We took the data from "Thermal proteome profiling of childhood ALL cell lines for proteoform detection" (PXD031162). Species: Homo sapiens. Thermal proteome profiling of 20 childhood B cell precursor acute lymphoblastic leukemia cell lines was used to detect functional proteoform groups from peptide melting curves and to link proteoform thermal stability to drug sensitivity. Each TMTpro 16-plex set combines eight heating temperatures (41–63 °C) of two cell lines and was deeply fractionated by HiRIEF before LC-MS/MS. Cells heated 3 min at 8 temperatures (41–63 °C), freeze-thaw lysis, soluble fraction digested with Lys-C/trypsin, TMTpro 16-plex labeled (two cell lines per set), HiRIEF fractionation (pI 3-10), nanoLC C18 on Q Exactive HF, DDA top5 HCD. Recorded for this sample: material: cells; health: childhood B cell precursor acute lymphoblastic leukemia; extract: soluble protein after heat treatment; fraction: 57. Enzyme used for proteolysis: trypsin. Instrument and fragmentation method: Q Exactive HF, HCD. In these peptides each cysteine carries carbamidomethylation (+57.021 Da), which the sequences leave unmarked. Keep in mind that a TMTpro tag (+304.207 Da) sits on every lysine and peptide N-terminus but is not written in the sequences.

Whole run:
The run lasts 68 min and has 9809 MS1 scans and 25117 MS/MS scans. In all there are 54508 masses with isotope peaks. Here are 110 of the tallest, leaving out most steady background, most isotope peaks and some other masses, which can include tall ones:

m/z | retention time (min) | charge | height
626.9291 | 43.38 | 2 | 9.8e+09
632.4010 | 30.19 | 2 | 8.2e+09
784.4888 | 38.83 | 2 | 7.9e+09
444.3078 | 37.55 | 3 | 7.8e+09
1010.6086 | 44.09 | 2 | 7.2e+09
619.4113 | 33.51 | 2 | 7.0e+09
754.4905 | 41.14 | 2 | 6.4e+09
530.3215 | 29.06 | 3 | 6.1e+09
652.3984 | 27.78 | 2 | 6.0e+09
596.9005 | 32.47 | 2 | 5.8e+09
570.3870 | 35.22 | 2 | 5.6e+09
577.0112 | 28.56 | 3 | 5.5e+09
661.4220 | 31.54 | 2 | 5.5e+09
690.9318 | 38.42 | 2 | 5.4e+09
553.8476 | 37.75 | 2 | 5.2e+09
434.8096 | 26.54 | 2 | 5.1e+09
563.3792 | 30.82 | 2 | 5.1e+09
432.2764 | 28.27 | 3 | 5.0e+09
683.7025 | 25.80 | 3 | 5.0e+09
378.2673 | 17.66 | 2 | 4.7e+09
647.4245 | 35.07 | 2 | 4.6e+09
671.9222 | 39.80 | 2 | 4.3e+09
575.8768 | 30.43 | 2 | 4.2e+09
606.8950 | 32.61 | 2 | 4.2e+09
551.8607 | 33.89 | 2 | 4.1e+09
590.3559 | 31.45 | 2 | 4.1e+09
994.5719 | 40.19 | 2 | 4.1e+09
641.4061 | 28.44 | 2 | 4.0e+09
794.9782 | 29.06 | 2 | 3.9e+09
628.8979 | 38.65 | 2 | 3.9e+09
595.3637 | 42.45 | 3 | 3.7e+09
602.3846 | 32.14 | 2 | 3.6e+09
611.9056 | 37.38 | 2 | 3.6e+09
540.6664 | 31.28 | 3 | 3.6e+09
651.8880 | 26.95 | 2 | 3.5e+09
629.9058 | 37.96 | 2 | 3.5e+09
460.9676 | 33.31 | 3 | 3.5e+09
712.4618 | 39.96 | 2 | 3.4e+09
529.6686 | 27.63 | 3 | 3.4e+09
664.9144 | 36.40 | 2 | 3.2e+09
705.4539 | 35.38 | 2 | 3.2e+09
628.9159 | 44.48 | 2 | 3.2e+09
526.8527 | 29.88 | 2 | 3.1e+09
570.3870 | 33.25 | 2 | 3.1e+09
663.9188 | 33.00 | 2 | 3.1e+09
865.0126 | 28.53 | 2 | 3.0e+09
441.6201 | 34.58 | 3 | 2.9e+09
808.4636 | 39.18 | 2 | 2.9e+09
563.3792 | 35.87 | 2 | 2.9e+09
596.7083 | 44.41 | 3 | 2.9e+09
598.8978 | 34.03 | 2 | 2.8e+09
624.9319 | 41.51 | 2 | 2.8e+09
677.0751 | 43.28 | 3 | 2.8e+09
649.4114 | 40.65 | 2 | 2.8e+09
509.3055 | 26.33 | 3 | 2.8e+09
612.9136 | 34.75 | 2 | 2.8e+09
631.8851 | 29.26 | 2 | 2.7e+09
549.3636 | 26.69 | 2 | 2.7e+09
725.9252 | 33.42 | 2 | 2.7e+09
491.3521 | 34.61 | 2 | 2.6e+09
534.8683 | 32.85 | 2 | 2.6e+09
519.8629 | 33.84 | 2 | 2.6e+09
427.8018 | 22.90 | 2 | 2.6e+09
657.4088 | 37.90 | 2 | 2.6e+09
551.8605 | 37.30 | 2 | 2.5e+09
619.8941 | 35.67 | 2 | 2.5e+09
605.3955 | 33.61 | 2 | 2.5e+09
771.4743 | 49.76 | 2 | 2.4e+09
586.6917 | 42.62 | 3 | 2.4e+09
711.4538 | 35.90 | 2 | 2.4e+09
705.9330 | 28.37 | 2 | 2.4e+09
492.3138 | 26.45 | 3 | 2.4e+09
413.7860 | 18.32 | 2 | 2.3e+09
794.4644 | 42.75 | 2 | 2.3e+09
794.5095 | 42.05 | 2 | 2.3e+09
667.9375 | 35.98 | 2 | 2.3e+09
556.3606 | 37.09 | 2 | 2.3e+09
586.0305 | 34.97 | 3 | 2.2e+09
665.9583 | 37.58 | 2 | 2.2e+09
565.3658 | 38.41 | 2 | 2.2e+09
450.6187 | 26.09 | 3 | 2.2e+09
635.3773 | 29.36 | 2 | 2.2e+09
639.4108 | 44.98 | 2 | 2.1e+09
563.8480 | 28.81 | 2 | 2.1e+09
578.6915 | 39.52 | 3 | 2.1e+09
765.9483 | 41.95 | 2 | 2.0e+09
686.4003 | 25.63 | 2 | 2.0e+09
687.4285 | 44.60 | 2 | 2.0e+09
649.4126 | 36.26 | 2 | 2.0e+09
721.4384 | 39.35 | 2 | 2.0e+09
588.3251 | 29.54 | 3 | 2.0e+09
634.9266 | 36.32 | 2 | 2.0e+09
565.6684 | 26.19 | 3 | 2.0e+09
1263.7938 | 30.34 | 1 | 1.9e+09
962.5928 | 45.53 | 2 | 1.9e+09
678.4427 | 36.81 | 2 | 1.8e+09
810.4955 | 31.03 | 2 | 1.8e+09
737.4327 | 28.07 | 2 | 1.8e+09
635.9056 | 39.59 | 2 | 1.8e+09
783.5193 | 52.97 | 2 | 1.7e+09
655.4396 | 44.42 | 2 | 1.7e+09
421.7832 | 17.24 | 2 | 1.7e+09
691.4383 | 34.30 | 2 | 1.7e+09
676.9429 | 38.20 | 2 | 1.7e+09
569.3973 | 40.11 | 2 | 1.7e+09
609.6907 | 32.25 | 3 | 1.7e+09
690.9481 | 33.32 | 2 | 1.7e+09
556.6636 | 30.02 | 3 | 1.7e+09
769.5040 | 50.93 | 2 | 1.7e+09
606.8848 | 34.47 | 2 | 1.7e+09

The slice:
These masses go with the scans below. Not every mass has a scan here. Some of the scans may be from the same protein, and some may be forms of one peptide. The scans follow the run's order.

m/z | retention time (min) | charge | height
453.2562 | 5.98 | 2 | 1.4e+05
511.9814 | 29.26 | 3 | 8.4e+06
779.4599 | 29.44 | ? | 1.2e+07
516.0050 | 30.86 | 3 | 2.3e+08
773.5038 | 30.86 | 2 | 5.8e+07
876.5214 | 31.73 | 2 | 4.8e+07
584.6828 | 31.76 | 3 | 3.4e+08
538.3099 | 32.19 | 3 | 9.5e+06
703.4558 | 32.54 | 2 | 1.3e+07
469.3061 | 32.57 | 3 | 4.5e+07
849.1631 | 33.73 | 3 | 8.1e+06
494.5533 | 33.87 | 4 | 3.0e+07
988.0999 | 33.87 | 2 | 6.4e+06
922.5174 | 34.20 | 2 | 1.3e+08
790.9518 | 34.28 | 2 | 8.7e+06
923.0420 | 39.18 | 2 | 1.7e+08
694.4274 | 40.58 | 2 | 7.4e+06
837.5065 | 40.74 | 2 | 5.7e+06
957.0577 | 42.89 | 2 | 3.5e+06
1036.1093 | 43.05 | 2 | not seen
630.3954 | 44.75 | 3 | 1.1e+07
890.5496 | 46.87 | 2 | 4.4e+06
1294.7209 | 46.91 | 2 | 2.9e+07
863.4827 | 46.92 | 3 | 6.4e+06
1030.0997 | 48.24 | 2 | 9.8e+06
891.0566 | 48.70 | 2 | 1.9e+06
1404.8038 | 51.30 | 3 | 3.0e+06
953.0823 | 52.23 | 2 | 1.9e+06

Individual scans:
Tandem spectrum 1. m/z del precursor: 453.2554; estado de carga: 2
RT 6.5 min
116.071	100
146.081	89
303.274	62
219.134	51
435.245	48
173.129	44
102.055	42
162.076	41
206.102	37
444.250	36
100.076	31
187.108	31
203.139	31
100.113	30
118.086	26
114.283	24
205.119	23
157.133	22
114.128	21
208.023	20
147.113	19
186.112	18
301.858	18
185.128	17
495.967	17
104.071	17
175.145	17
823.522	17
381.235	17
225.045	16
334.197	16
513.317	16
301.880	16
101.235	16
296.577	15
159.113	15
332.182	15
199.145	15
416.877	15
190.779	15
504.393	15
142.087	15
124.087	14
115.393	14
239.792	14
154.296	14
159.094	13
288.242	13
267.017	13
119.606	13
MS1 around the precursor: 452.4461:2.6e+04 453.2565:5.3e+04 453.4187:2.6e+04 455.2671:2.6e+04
Matched peaks: no ion series assigned
Top candidate: no confident match

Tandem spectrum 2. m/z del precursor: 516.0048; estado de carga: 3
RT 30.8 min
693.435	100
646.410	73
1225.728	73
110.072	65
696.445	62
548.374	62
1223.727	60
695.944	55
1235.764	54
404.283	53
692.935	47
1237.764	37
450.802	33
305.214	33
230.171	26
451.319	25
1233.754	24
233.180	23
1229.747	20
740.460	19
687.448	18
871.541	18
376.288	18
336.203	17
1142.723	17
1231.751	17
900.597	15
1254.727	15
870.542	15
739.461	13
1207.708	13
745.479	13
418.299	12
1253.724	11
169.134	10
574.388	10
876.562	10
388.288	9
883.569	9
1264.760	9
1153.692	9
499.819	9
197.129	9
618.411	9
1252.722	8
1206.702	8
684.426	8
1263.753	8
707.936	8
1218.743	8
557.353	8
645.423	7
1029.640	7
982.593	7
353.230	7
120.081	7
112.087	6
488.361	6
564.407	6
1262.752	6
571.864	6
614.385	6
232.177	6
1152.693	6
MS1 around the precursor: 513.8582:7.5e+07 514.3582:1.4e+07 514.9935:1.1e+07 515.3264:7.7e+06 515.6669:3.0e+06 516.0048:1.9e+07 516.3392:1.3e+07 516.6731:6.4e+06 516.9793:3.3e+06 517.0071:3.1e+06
Matched peaks: 451.32 y1 +K | 548.37 y2 +P | 900.60 y5 +PVR | 450.80 y5^2+ | 1029.64 y6 +E | 1142.72 y7 +L | 571.86 y7^2+ | 404.28 b1 +V | 646.41 b3 +LE | 499.82 b6^2+ +PVR | 687.45 y3-NH3 | 883.57 y5-NH3 | 376.29 a1 | 618.41 a3 | 353.23 internal-PVR | 112.09 imm. R-NH3 | 305.21 cleaved tag
Top candidate: VLEPVRPK (fairly confident)

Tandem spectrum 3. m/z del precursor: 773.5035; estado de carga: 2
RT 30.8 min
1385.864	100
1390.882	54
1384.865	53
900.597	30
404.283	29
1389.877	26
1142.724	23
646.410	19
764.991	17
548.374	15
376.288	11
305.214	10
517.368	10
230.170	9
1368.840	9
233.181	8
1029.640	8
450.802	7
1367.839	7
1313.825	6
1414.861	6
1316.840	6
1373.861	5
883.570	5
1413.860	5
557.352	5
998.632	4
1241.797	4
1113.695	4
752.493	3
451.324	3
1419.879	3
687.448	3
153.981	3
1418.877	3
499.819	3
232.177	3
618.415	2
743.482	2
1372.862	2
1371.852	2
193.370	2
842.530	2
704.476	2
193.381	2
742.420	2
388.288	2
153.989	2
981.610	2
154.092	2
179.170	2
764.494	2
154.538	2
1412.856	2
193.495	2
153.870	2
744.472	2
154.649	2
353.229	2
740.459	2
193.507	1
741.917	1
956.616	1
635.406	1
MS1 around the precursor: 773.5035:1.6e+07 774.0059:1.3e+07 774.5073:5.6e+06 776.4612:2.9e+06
Same neutral mass as scan 2, at another charge and at about the same time. Recurring here: that scan's b3, b6^2+, y1, y2, y5, y5^2+, y6 and y7.
Matched peaks: 451.32 y1 +K | 548.37 y2 +P | 704.48 y3 +R | 900.60 y5 +PV | 450.80 y5^2+ | 1029.64 y6 +E | 1142.72 y7 +L | 404.28 b1 +V | 517.37 b2 +L | 646.41 b3 +E | 842.53 b5 +PV | 998.63 b6 +R | 499.82 b6^2+ | 687.45 y3-NH3 | 883.57 y5-NH3 | 981.61 b6-NH3 | 376.29 a1 | 618.42 a3 | 764.49 precursor-H2O^2+ | 764.99 precursor-NH3^2+ | 353.23 internal-PVR | 305.21 cleaved tag
Top candidate: VLEPVRPK (confident)

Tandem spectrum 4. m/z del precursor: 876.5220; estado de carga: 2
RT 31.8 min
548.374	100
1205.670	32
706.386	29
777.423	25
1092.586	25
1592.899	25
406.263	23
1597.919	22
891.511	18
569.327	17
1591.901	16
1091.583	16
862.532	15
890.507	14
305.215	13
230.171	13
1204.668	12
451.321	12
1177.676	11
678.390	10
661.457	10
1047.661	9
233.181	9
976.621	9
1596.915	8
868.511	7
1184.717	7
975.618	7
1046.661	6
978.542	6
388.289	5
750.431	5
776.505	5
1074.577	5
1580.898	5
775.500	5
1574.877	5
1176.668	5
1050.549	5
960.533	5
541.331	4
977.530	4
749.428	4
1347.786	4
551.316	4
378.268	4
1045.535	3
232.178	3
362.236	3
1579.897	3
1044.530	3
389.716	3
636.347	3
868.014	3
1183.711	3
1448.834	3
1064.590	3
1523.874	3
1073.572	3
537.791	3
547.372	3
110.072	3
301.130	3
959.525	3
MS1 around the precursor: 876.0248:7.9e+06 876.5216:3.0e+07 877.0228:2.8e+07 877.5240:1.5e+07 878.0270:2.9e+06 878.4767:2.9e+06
Matched peaks: 451.32 y1 +K | 548.37 y2 +P | 661.46 y3 +L | 775.50 y4 +N | 862.53 y5 +S | 975.62 y6 +L | 1046.66 y7 +A | 1183.71 y8 +H | 406.26 b1 +T | 569.33 b2 +Y | 706.39 b3 +H | 777.42 b4 +A | 890.51 b5 +L | 977.53 b6 +S | 1091.58 b7 +N | 1204.67 b8 +L | 551.32 b2-H2O | 959.53 b6-H2O | 1073.57 b7-H2O | 378.27 a1 | 541.33 a2 | 678.39 a3 | 749.43 a4 | 1176.67 a8 | 868.01 precursor-NH3^2+ | 301.13 internal-YH | 110.07 imm. H | 305.22 cleaved tag
Top candidate: TYHALSNLPK (confident)

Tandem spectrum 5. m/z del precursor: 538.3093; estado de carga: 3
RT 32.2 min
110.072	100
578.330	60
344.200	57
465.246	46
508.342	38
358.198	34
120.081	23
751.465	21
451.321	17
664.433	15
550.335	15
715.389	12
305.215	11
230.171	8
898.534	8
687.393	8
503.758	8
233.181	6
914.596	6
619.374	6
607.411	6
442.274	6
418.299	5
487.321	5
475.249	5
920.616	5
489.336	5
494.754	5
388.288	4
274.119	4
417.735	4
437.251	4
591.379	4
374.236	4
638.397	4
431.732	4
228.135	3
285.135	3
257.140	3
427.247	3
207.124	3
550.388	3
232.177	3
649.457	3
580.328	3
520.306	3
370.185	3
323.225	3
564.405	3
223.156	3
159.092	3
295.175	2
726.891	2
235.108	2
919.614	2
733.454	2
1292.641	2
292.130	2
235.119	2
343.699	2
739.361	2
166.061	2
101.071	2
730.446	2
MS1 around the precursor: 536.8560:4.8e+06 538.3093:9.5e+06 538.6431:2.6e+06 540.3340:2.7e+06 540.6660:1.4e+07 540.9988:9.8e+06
Matched peaks: 451.32 y1 +K | 508.34 y2 +G | 607.41 y3 +V | 664.43 y4 +G | 751.47 y5 +S | 898.53 y6 +F | 465.25 b1 +C | 578.33 b2 +L | 715.39 b3 +H | 358.20 b3^2+ | 431.73 b4^2+ +F | 475.25 b5^2+ +S | 503.76 b6^2+ +G | 733.45 y5-H2O | 494.75 b6-H2O^2+ | 437.25 a1 | 550.34 a2 | 687.39 a3 | 235.11 internal-FS | 257.14 internal-HF-CO | 274.12 internal-FSG-H2O | 285.14 internal-HF | 292.13 internal-FSG | 110.07 imm. H | 120.08 imm. F | 305.22 cleaved tag
Top candidate: CLHFSGVGK (confident)

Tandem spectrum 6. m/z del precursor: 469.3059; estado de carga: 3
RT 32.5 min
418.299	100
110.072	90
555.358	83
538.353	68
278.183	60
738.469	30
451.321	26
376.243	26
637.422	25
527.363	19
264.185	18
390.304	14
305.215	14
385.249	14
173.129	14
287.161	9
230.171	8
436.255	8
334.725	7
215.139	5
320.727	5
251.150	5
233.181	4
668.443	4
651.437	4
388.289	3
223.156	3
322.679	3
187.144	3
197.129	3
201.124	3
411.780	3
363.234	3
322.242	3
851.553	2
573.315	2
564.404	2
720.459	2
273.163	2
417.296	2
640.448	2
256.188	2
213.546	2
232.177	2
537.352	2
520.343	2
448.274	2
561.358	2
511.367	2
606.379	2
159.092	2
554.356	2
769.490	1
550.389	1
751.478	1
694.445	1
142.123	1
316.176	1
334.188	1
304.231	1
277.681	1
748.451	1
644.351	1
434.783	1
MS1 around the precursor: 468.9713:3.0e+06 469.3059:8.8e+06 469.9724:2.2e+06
Matched peaks: 451.32 y1 +K | 538.35 y2 +S | 637.42 y3 +V | 738.47 y4 +T | 851.55 y5 +I | 418.30 b1 +L | 555.36 b2 +H | 278.18 b2^2+ | 668.44 b3 +I | 334.73 b3^2+ | 769.49 b4 +T | 385.25 b4^2+ | 434.78 b5^2+ +V | 520.34 y2-H2O | 720.46 y4-H2O | 537.35 b2-H2O | 751.48 b4-H2O | 376.24 b4-H2O^2+ | 390.30 a1 | 527.36 a2 | 640.45 a3 | 173.13 internal-TV-CO | 187.14 internal-IT-CO | 197.13 internal-IT-H2O | 201.12 internal-TV | 215.14 internal-IT | 223.16 internal-HI-CO | 251.15 internal-HI | 110.07 imm. H | 305.22 cleaved tag
Top candidate: LHITVSK (confident)

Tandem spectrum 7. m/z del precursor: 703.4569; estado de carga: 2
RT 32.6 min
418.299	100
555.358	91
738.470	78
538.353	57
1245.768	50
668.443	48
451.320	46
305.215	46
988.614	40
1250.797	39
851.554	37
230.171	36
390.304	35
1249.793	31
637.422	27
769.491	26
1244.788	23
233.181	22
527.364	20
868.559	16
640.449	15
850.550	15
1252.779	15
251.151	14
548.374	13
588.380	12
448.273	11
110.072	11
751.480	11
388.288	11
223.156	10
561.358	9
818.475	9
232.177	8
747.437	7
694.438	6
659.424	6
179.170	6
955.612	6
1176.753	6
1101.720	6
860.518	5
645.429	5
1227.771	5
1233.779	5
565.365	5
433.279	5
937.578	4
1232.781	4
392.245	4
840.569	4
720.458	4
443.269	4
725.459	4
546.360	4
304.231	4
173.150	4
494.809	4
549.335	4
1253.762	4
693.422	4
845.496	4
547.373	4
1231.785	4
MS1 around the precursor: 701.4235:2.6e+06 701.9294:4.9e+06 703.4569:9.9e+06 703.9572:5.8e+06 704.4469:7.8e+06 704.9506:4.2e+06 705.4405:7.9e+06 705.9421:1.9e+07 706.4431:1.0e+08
Same neutral mass as scan 6, in a different charge state and at about the same time. Shared peaks include that scan's b2, b3, b4, y1, y2, y3, y4 and y5.
Matched peaks: 451.32 y1 +K | 538.35 y2 +S | 637.42 y3 +V | 738.47 y4 +T | 851.55 y5 +I | 988.61 y6 +H | 494.81 y6^2+ | 418.30 b1 +L | 555.36 b2 +H | 668.44 b3 +I | 769.49 b4 +T | 868.56 b5 +V | 720.46 y4-H2O | 751.48 b4-H2O | 850.55 b5-H2O | 937.58 b6-H2O | 390.30 a1 | 527.36 a2 | 640.45 a3 | 840.57 a5 | 223.16 internal-HI-CO | 251.15 internal-HI | 110.07 imm. H | 305.22 cleaved tag
Top candidate: LHITVSK (confident)

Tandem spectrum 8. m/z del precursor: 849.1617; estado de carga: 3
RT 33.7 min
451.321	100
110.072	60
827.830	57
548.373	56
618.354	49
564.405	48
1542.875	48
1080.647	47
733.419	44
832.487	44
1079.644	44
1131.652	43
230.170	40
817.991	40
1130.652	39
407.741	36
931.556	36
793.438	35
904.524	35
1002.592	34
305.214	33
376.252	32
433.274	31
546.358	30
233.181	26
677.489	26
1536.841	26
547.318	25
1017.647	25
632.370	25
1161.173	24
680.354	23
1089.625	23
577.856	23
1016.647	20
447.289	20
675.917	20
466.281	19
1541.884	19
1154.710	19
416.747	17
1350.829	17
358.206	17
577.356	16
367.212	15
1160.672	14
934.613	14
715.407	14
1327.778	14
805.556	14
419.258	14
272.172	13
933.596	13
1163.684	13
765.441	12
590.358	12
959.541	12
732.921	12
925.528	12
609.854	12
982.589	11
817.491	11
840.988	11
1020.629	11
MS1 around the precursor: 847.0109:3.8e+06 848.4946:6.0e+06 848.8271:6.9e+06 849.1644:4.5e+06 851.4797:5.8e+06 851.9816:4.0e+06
Matched peaks: 451.32 y1 +K | 564.41 y2 +L | 677.49 y3 +L | 805.56 y4 +Q | 1080.65 y6 +M(ox)Q | 1541.88 y10 | 376.25 b1 +A | 447.29 b2 +A | 632.37 b4 +GQ | 733.42 b5 +T | 832.49 b6 +V | 931.56 b7 +V | 1002.59 b8 +A | 1130.65 b9 +Q | 1016.65 y6-CH4SO | 715.41 b5-H2O | 110.07 imm. H | 305.21 cleaved tag | 1017.65 y6-CH4SO isotope | 1131.65 b9 isotope | 1542.88 y10 isotope
Top candidate: AAGQTVVAQPVHM(ox)QQLLK picked at isotope +2 (confident)

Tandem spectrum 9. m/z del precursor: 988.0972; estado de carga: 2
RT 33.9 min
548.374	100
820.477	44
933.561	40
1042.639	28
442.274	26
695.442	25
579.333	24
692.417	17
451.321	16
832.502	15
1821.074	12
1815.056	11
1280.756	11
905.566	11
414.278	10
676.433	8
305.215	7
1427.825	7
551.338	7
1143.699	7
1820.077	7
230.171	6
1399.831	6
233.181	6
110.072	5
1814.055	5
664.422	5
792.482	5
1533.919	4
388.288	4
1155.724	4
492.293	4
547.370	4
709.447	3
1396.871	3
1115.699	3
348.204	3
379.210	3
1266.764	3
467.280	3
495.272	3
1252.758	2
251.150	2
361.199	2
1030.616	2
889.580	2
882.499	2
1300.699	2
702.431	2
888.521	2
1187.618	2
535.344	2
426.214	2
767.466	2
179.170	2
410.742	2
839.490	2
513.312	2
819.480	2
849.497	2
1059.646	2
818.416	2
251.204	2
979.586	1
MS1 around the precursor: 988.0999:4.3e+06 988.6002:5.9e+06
Matched peaks: 451.32 y1 +K | 548.37 y2 +P | 695.44 y3 +F | 832.50 y4 +H | 1042.64 y6 +PI | 1155.72 y7 +I | 1396.87 y9 +LQ | 1533.92 y10 +H | 767.47 y10^2+ | 442.27 b1 +H | 579.33 b2 +H | 692.42 b3 +L | 820.48 b4 +Q | 933.56 b5 +I | 467.28 b5^2+ | 1030.62 b6 +P | 1143.70 b7 +I | 1280.76 b8 +H | 1427.83 b9 +F | 513.31 y6-NH3^2+ | 1266.76 y8-NH3 | 414.28 a1 | 551.34 a2 | 664.42 a3 | 792.48 a4 | 905.57 a5 | 1115.70 a7 | 1252.76 a8 | 1399.83 a9 | 979.59 precursor-NH3^2+ | 251.15 internal-HL | 348.20 internal-PIH | 379.21 internal-HLQ | 492.29 internal-HLQI | 495.27 internal-PIHF | 110.07 imm. H | 305.22 cleaved tag
Top candidate: HHLQIPIHFPK (confident)

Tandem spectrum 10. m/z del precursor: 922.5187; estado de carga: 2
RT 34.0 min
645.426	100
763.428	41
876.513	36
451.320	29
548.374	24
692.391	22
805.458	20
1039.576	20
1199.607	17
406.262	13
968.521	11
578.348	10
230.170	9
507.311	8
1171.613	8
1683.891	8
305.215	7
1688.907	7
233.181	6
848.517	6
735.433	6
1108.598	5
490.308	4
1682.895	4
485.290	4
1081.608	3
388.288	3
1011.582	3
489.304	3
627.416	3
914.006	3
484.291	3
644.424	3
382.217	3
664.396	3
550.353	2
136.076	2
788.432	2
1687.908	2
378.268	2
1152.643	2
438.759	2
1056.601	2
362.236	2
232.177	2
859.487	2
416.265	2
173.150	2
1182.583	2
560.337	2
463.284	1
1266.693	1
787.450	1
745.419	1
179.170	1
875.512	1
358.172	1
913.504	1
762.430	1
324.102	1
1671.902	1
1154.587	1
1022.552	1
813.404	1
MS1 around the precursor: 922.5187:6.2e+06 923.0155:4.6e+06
Matched peaks: 451.32 y1 +K | 548.37 y2 +P | 645.43 y3 +P | 805.46 y4 +C | 968.52 y5 +Y | 1081.61 y6 +I | 1152.64 y7 +A | 1266.69 y8 +N | 406.26 b1 +T | 507.31 b2 +T | 578.35 b3 +A | 692.39 b4 +N | 763.43 b5 +A | 876.51 b6 +I | 1039.58 b7 +Y | 1199.61 b8 +C | 627.42 y3-H2O | 787.45 y4-H2O | 788.43 y4-NH3 | 489.30 b2-H2O | 560.34 b3-H2O | 745.42 b5-H2O | 859.49 b6-NH3 | 1022.55 b7-NH3 | 1182.58 b8-NH3 | 378.27 a1 | 550.35 a3 | 664.40 a4 | 735.43 a5 | 848.52 a6 | 1011.58 a7 | 1171.61 a8 | 913.50 precursor-H2O^2+ | 914.01 precursor-NH3^2+ | 324.10 internal-YC | 358.17 internal-TANA | 136.08 imm. Y | 305.22 cleaved tag
Top candidate: TTANAIYCPPK (confident)

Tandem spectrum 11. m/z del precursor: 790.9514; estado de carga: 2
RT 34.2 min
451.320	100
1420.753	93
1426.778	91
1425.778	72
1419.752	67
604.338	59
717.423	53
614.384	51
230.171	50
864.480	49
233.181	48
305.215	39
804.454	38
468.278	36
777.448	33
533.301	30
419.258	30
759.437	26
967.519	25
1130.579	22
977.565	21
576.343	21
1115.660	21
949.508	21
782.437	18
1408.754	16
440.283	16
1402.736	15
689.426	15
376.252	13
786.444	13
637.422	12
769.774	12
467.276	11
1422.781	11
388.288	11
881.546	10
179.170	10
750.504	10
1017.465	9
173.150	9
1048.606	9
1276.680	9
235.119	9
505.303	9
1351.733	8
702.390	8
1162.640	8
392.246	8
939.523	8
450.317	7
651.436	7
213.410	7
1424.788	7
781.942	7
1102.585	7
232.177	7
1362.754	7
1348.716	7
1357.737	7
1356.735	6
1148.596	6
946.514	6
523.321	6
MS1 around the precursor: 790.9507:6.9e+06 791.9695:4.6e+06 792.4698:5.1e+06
Matched peaks: 451.32 y1 +K | 614.38 y2 +Y | 777.45 y3 +Y | 864.48 y4 +S | 977.57 y5 +L | 1048.61 y6 +A | 1162.64 y7 +N | 419.26 b1 +N | 533.30 b2 +N | 604.34 b3 +A | 717.42 b4 +L | 804.45 b5 +S | 967.52 b6 +Y | 1130.58 b7 +Y | 759.44 y3-H2O | 786.44 b5-H2O | 949.51 b6-H2O | 505.30 a2 | 576.34 a3 | 689.43 a4 | 939.52 a6 | 1102.59 a7 | 781.94 precursor-H2O^2+ | 782.44 precursor-NH3^2+ | 305.22 cleaved tag
Top candidate: NNALSYYK (confident)

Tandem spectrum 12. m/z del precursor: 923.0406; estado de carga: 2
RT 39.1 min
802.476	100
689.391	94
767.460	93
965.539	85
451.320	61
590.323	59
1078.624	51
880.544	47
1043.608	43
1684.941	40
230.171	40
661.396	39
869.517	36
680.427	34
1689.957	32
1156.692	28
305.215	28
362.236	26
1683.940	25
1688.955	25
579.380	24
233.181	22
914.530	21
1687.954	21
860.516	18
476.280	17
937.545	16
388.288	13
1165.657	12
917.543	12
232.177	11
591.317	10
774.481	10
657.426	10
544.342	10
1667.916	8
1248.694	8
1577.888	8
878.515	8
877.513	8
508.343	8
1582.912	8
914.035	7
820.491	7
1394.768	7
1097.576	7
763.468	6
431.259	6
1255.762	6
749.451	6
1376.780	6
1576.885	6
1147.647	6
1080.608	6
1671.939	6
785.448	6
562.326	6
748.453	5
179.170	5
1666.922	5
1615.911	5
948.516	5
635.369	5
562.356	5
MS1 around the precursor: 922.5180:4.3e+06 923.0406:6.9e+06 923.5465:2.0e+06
Matched peaks: 451.32 y1 +K | 579.38 y2 +Q | 680.43 y3 +T | 767.46 y4 +S | 880.54 y5 +I | 1043.61 y6 +Y | 1156.69 y7 +L | 1255.76 y8 +V | 362.24 b1 +G | 476.28 b2 +N | 590.32 b3 +N | 689.39 b4 +V | 802.48 b5 +L | 965.54 b6 +Y | 1078.62 b7 +I | 1165.66 b8 +S | 1394.77 b10 +TQ | 562.36 y2-NH3 | 749.45 y4-H2O | 785.45 b5-NH3 | 948.52 b6-NH3 | 1147.65 b8-H2O | 1248.69 b9-H2O | 562.33 a3 | 661.40 a4 | 774.48 a5 | 937.55 a6 | 914.04 precursor-H2O^2+ | 914.53 precursor-NH3^2+ | 305.22 cleaved tag
Top candidate: GNNVLYISTQK (confident)

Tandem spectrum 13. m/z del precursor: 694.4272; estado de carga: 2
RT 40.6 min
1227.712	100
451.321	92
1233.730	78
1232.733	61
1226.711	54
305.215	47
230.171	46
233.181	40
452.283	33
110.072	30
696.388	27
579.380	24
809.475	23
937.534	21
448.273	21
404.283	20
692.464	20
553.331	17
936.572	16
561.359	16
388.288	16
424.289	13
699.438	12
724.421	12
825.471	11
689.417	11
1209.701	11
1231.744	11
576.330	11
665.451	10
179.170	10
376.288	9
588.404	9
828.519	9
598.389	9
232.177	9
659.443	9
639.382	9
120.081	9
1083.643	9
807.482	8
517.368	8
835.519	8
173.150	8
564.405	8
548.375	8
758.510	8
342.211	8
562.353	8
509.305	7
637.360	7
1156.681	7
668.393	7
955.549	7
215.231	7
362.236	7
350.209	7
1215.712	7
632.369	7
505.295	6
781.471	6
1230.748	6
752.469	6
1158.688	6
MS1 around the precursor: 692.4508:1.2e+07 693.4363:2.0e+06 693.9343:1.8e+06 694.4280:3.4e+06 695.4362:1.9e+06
Matched peaks: 451.32 y1 +K | 598.39 y2 +F | 699.44 y3 +T | 362.24 b1 +G | 505.30 b2 +E(me) | 576.33 b3 +A | 689.42 b4 +I | 937.53 b6 +TF | 120.08 imm. F | 305.22 cleaved tag
Top candidate: GE(me)AITFK (fairly confident)

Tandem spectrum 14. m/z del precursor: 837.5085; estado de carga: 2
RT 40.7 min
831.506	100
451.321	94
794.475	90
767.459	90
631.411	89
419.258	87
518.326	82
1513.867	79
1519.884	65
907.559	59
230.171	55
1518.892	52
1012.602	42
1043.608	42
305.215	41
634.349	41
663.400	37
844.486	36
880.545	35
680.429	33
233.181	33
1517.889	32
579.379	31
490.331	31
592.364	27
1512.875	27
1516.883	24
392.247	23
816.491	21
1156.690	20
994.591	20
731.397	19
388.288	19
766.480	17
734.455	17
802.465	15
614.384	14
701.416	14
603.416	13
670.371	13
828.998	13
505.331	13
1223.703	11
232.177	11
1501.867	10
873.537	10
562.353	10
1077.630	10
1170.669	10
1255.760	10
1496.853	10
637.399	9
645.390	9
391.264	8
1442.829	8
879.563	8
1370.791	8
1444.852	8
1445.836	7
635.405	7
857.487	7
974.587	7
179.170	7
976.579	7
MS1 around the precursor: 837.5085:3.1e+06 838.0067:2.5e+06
Compared with scan 12, the neutral mass is about 171.06 Da lighter. Shared peaks include scan 12's y1, y2, y3, y4, y5, y6, y7 and y8. Moved by the same mass: scan 12's b3 to 419.26 (b1 here), b4 to 518.33 (b2 here), b5 to 631.41 (b3 here), b6 to 794.48 (b4 here), b7 to 907.56 (b5 here).
Matched peaks: 451.32 y1 +K | 579.38 y2 +Q | 680.43 y3 +T | 767.46 y4 +S | 880.55 y5 +I | 1043.61 y6 +Y | 1156.69 y7 +L | 1255.76 y8 +V | 419.26 b1 +N | 518.33 b2 +V | 631.41 b3 +L | 794.48 b4 +Y | 907.56 b5 +I | 994.59 b6 +S | 1223.70 b8 +TQ | 562.35 y2-NH3 | 663.40 y3-NH3 | 614.38 b3-NH3 | 976.58 b6-H2O | 1077.63 b7-H2O | 391.26 a1 | 490.33 a2 | 603.42 a3 | 766.48 a4 | 879.56 a5 | 829.00 precursor-NH3^2+ | 305.22 cleaved tag
Top candidate: NVLYISTQK (confident)

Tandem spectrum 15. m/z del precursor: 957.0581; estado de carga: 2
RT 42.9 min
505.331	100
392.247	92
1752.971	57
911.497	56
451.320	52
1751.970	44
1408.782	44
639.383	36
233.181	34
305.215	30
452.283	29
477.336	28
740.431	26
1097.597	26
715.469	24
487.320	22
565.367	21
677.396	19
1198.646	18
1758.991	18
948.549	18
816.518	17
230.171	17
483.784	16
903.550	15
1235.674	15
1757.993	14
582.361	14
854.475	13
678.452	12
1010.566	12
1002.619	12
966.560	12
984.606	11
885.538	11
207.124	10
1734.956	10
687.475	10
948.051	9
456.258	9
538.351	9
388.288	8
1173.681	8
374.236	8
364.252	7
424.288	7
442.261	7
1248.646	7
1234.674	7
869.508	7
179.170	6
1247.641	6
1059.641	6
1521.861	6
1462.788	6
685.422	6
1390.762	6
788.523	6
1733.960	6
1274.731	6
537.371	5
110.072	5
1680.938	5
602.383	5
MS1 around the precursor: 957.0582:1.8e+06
Matched peaks: 451.32 y1 +K | 582.36 y2 +M | 639.38 y3 +G | 740.43 y4 +T | 854.48 y5 +N | 911.50 y6 +G | 1010.57 y7 +V | 1097.60 y8 +S | 1198.65 y9 +T | 1408.78 y11 +PL | 1521.86 y12 +L | 392.25 b1 +S | 505.33 b2 +L | 602.38 b3 +P | 715.47 b4 +L | 816.52 b5 +T | 903.55 b6 +S | 1002.62 b7 +V | 1059.64 b8 +G | 1173.68 b9 +N | 1274.73 b10 +T | 1462.79 b12 +GM | 1390.76 y11-H2O | 487.32 b2-H2O | 885.54 b6-H2O | 984.61 b7-H2O | 364.25 a1 | 477.34 a2 | 687.48 a4 | 788.52 a5 | 948.05 precursor-H2O^2+ | 948.55 precursor-NH3^2+ | 305.22 cleaved tag
Top candidate: SLPLTSVGNTGMK (confident)

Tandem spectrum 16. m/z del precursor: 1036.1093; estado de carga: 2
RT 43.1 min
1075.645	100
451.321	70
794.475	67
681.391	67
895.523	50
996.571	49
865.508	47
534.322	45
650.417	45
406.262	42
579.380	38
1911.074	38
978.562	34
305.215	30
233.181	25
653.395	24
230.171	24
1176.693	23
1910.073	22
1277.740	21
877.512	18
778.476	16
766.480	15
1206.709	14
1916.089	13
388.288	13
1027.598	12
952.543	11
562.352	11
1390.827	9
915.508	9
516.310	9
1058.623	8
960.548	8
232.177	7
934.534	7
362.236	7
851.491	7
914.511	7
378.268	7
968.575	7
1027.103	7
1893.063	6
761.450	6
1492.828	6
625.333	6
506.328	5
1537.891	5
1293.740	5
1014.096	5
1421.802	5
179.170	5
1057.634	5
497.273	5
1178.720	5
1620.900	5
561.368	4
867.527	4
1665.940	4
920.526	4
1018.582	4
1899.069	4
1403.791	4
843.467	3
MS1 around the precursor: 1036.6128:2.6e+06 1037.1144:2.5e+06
Matched peaks: 451.32 y1 +K | 579.38 y2 +Q | 650.42 y3 +A | 778.48 y4 +Q | 865.51 y5 +S | 1075.65 y7 +PI | 1176.69 y8 +T | 1277.74 y9 +T | 1390.83 y10 +L | 1537.89 y11 +F | 1665.94 y12 +Q | 406.26 b1 +T | 534.32 b2 +Q | 681.39 b3 +F | 794.48 b4 +L | 895.52 b5 +T | 996.57 b6 +T | 1206.71 b8 +PI | 1293.74 b9 +S | 1421.80 b10 +Q | 1492.83 b11 +A | 1620.90 b12 +Q | 561.37 y2-H2O | 562.35 y2-NH3 | 761.45 y4-NH3 | 1057.63 y7-H2O | 1058.62 y7-NH3 | 516.31 b2-H2O | 877.51 b5-H2O | 978.56 b6-H2O | 1403.79 b10-H2O | 378.27 a1 | 506.33 a2 | 653.40 a3 | 766.48 a4 | 867.53 a5 | 968.58 a6 | 1178.72 a8 | 1027.10 precursor-H2O^2+ | 1027.60 precursor-NH3^2+ | 497.27 internal-PISQA | 625.33 internal-PISQAQ | 305.22 cleaved tag
Top candidate: TQFLTTPISQAQK (confident)

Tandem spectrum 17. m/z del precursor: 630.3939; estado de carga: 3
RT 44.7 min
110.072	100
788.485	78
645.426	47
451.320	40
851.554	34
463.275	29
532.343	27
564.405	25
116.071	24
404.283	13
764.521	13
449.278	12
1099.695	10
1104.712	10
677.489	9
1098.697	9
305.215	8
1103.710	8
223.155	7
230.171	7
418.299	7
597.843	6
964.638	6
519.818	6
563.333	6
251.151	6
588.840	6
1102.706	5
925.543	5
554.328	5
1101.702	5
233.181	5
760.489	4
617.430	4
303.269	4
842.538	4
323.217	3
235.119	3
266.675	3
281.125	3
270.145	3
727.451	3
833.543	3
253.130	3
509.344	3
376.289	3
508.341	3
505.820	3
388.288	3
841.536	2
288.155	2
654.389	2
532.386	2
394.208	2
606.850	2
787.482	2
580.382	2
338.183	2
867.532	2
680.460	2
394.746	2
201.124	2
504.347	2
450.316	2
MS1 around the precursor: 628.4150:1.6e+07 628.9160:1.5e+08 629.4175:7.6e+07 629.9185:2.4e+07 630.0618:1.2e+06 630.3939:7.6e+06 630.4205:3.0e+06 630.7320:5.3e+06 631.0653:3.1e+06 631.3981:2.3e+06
Matched peaks: 451.32 y1 +K | 564.41 y2 +I | 677.49 y3 +L | 764.52 y4 +S | 851.55 y5 +S | 964.64 y6 +I | 1101.70 y7 +H | 404.28 b1 +V | 532.34 b2 +Q | 645.43 b3 +I | 788.49 b4 +E(me) | 925.54 b5 +H | 463.28 b5^2+ | 519.82 b6^2+ +I | 563.33 b7^2+ +S | 606.85 b8^2+ +S | 833.54 y5-H2O | 554.33 b7-H2O^2+ | 597.84 b8-H2O^2+ | 654.39 b9-H2O^2+ | 376.29 a1 | 504.35 a2 | 617.43 a3 | 760.49 a4 | 201.12 internal-IS | 223.16 internal-HI-CO | 251.15 internal-HI | 253.13 internal-E(me)H-CO | 270.15 internal-ISS-H2O | 281.13 internal-E(me)H | 288.16 internal-ISS | 338.18 internal-HIS | 394.21 internal-IE(me)H | 110.07 imm. H | 305.22 cleaved tag | 1102.71 y7 isotope
Top candidate: VQIE(me)HISSLIK (fairly confident)

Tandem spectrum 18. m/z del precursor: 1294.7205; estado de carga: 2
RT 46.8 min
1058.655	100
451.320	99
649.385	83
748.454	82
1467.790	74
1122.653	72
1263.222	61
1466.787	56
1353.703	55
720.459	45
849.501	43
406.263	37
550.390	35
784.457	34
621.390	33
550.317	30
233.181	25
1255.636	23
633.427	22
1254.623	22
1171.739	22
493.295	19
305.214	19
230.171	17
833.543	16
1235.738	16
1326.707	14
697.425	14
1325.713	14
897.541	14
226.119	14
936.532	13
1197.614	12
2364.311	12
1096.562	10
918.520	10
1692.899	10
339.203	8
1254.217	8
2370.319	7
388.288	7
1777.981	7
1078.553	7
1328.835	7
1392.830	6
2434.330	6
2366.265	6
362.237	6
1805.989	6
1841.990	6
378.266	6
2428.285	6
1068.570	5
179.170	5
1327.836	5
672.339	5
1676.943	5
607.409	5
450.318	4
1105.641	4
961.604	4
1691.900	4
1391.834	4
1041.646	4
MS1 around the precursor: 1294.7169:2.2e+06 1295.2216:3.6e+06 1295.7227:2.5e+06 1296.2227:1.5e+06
Matched peaks: 451.32 y1 +K | 550.39 y2 +V | 697.43 y3 +M(ox) | 784.46 y4 +S | 897.54 y5 +L | 1122.65 y7 +PQ | 1235.74 y8 +L | 1391.83 y10 +GV | 406.26 b1 +T | 493.30 b2 +S | 550.32 b3 +G | 649.39 b4 +V | 748.45 b5 +V | 849.50 b6 +T | 936.53 b7 +S | 1096.56 b8 +C | 1197.61 b9 +T | 1254.62 b10 +G | 1353.70 b11 +V | 1466.79 b12 +L | 1691.90 b14 +PQ | 633.43 y3-CH4SO | 833.54 y5-CH4SO | 961.60 y6-CH4SO | 1058.66 y7-CH4SO | 1171.74 y8-CH4SO | 1327.84 y10-CH4SO | 918.52 b7-H2O | 1078.55 b8-H2O | 378.27 a1 | 621.39 a4 | 720.46 a5 | 1068.57 a8 | 1325.71 a11 | 226.12 internal-PQ | 339.20 internal-LPQ | 672.34 internal-PQLSM(ox)V | 305.21 cleaved tag | 1255.64 b10 isotope | 1326.71 a11 isotope | 1328.84 y10-CH4SO isotope | 1392.83 y10 isotope | 1467.79 b12 isotope
Top candidate: TSGVVTSCTGVLPQLSM(ox)VK (confident)

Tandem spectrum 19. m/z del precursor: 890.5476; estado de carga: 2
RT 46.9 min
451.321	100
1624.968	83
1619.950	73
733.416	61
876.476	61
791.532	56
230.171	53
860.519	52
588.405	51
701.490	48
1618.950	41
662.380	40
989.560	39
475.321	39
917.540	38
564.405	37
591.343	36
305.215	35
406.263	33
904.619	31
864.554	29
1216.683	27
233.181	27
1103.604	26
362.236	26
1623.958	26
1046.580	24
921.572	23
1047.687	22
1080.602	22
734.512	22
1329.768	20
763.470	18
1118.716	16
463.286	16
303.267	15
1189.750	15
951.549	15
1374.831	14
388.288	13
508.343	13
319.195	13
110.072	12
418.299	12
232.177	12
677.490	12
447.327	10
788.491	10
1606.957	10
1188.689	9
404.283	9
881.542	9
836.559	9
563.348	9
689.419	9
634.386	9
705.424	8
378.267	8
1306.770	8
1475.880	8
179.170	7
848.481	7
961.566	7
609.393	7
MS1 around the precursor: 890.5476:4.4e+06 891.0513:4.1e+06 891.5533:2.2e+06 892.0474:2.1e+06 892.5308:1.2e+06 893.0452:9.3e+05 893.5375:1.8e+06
Matched peaks: 451.32 y1 +K | 564.41 y2 +L | 677.49 y3 +L | 734.51 y4 +G | 791.53 y5 +G | 904.62 y6 +L | 1118.72 y8 +AE(me) | 1189.75 y9 +A | 1374.83 y11 +GQ | 406.26 b1 +T | 463.29 b2 +G | 591.34 b3 +Q | 662.38 b4 +A | 733.42 b5 +A | 876.48 b6 +E(me) | 989.56 b7 +L | 1046.58 b8 +G | 1103.60 b9 +G | 1216.68 b10 +L | 1329.77 b11 +L | 378.27 a1 | 563.35 a3 | 634.39 a4 | 705.42 a5 | 848.48 a6 | 961.57 a7 | 1188.69 a10 | 881.54 precursor-H2O^2+ | 305.22 cleaved tag
Top candidate: TGQAAE(me)LGGLLK (fairly confident)

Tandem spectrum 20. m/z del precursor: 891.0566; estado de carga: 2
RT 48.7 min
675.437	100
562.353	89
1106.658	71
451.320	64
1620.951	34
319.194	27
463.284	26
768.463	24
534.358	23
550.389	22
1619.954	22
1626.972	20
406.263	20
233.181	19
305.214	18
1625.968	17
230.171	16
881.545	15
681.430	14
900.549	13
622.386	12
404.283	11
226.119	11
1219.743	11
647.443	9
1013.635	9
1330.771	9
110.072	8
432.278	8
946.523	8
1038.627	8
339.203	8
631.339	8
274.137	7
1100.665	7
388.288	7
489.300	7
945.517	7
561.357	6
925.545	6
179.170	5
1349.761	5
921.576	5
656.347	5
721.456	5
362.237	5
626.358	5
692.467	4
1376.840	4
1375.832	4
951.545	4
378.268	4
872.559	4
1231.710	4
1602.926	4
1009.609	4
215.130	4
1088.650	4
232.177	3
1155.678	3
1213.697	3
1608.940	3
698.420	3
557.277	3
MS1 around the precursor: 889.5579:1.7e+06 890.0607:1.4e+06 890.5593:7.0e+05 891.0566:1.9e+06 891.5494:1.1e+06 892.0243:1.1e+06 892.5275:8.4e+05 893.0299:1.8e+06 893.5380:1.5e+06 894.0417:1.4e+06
Relative to scan 18, this peptide measures about 807.33 Da lighter. Shared peaks include scan 18's b1, y1 and y2.
Matched peaks: 451.32 y1 +K | 550.39 y2 +V | 681.43 y3 +M | 768.46 y4 +S | 881.55 y5 +L | 1009.61 y6 +Q | 1106.66 y7 +P | 1219.74 y8 +L | 1375.83 y10 +GV | 406.26 b1 +T | 463.28 b2 +G | 562.35 b3 +V | 675.44 b4 +L | 900.55 b6 +PQ | 1013.64 b7 +L | 1100.67 b8 +S | 1231.71 b9 +M | 1330.77 b10 +V | 1088.65 y7-H2O | 1213.70 b9-H2O | 378.27 a1 | 534.36 a3 | 647.44 a4 | 872.56 a6 | 226.12 internal-PQ | 339.20 internal-LPQ | 557.28 internal-PQLSM | 656.35 internal-PQLSMV | 305.21 cleaved tag | 1376.84 y10 isotope
Top candidate: TGVLPQLSMVK (fairly confident)

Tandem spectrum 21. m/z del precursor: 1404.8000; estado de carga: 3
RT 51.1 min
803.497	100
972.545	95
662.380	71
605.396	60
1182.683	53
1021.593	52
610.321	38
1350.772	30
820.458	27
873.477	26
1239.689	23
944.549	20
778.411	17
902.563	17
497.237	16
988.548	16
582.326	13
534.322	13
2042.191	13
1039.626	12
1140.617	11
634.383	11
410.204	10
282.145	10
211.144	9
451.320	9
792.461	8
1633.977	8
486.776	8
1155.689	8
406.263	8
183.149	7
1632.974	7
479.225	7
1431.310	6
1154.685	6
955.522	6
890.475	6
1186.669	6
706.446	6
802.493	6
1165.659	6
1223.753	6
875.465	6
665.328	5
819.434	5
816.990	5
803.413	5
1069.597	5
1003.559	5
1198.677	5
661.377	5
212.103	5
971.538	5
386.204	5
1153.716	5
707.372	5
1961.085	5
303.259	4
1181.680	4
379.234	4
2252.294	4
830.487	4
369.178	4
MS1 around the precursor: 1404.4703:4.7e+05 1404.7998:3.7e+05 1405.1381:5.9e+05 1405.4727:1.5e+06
Matched peaks: 451.32 y1 +K | 605.40 y3 +PG | 706.45 y4 +T | 803.50 y5 +P | 902.56 y6 +V | 1039.63 y7 +H | 1223.75 y9 +AL | 1632.97 y13 | 816.99 y13^2+ | 2042.19 y17 | 1021.59 y17^2+ | 2252.29 y19 +PI | 1431.31 y25^2+ | 406.26 b1 +T | 534.32 b2 +Q | 662.38 b3 +Q | 873.48 b5 +PN | 972.55 b6 +V | 1069.60 b7 +P | 1182.68 b8 +I | 1350.77 b10 +PA | 955.52 b6-NH3 | 1165.66 b8-NH3 | 634.38 a3 | 944.55 a6 | 1154.69 a8 | 183.15 internal-PI-CO | 211.14 internal-PI | 212.10 internal-PN | 282.15 internal-PPS | 369.18 internal-PPSS | 379.23 internal-PIPA | 410.20 internal-PPSQ | 497.24 internal-PPSSQ | 610.32 internal-PPSSQL | 1155.69 a8 isotope | 1633.98 y13 isotope
Top candidate: TQQPNVPIPAPPSSQLPIPPSQPAQLALHVPTPGK picked at isotope +1 (fairly confident); alternatively TQQPNVPIPAPPSSQ(deam)LPIPPSQPAQLALHVPTPGK (doubtful)

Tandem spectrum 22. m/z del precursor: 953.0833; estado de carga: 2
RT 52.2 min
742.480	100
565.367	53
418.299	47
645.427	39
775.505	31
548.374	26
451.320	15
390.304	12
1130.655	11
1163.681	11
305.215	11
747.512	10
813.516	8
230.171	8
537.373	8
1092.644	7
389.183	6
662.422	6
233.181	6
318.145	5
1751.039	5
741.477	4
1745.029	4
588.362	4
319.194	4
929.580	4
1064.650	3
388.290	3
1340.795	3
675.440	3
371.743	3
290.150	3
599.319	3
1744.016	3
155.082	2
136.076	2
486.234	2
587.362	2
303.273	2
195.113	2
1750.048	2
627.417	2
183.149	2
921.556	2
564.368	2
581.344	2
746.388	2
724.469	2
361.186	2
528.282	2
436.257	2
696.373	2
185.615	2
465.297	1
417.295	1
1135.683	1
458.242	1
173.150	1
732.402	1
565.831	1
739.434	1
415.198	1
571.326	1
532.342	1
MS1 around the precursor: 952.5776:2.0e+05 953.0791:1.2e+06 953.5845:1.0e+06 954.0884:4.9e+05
Matched peaks: 451.32 y1 +K | 548.37 y2 +P | 645.43 y3 +P | 742.48 y4 +P | 813.52 y5 +A | 1130.66 y8 +PGY | 565.83 y8^2+ | 1340.80 y10 +PL | 418.30 b1 +L | 565.37 b2 +F | 662.42 b3 +P | 775.51 b4 +L | 929.58 b6 +PG | 1092.64 b7 +Y | 1163.68 b8 +A | 627.42 y3-H2O | 724.47 y4-H2O | 390.30 a1 | 537.37 a2 | 747.51 a4 | 1064.65 a7 | 1135.68 a8 | 155.08 internal-PG | 195.11 internal-PP | 318.15 internal-PGY | 389.18 internal-PGYA | 486.23 internal-PGYAP | 528.28 internal-PLPGY | 599.32 internal-PLPGYA | 136.08 imm. Y | 305.22 cleaved tag
Top candidate: LFPLPGYAPPPK (confident)

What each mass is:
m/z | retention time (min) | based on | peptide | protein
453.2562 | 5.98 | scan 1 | not assigned | -
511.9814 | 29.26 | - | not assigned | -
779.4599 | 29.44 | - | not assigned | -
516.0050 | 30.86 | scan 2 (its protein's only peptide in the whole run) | VLEPVRPK | ADO (rests on one peptide)
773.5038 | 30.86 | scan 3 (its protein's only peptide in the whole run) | VLEPVRPK | ADO (rests on one peptide)
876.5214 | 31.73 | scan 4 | TYHALSNLPK | PSMD11
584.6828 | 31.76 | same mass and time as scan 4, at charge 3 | TYHALSNLPK | PSMD11
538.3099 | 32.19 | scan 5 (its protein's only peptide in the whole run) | CLHFSGVGK | RCC1L (rests on one peptide)
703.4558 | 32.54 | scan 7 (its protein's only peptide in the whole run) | LHITVSK | RRAGC (rests on one peptide)
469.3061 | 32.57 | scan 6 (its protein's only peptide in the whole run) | LHITVSK | RRAGC (rests on one peptide)
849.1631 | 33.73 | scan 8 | AAGQTVVAQPVHM(ox)QQLLK picked at isotope +2 | EP400
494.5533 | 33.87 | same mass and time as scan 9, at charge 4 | HHLQIPIHFPK | GSTK1
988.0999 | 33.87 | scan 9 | HHLQIPIHFPK | GSTK1
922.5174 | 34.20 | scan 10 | TTANAIYCPPK | PSMD11
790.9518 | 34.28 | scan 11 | NNALSYYK | CERT1
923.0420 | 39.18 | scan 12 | GNNVLYISTQK | LSM6
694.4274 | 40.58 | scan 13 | GE(me)AITFK | CERT1
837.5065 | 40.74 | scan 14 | NVLYISTQK | LSM6
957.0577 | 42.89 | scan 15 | SLPLTSVGNTGMK | EP400 (or a close relative)
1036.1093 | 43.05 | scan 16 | TQFLTTPISQAQK | EP400
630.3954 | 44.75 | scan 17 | VQIE(me)HISSLIK | PSMD11
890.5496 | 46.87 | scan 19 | TGQAAE(me)LGGLLK | PSMD11
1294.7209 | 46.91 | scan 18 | TSGVVTSCTGVLPQLSM(ox)VK | MCM2
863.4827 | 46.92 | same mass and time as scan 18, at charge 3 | TSGVVTSCTGVLPQLSM(ox)VK | MCM2
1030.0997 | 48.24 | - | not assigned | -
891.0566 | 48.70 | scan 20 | TGVLPQLSMVK | MCM2
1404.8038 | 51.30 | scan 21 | TQQPNVPIPAPPSSQLPIPPSQPAQLALHVPTPGK picked at isotope +1 | EP400
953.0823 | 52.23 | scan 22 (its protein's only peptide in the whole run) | LFPLPGYAPPPK | PIAS2 (rests on one peptide)

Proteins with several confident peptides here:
- Scans 4, 10, 17 and 19: 4 peptides of 26S proteasome non-ATPase regulatory subunit 11 (PSMD11, O00231). These scans cover residues 60-71, 176-185, 195-205 and 345-355 of its 422 residues.
- Scans 8, 15, 16 and 21: 4 peptides of E1A-binding protein p400 (EP400, Q96L91). These scans cover residues 333-345, 632-666, 2951-2968 and 3019-3031 of its 3159 residues. 1 of the peptides could also come from a close relative.
- Scans 11 and 13: 2 peptides of Ceramide transfer protein (CERT1, Q9Y5P4). These scans cover residues 49-56 and 243-249 of its 624 residues.
- Scans 12 and 14: 2 peptides of U6 snRNA-associated Sm-like protein LSm6 (LSM6, P62312). These scans cover residues 67-77 of its 80 residues.
- Scans 18 and 20: 2 peptides of DNA replication licensing factor MCM2 (MCM2, P49736). These scans cover residues 308-326 of its 904 residues.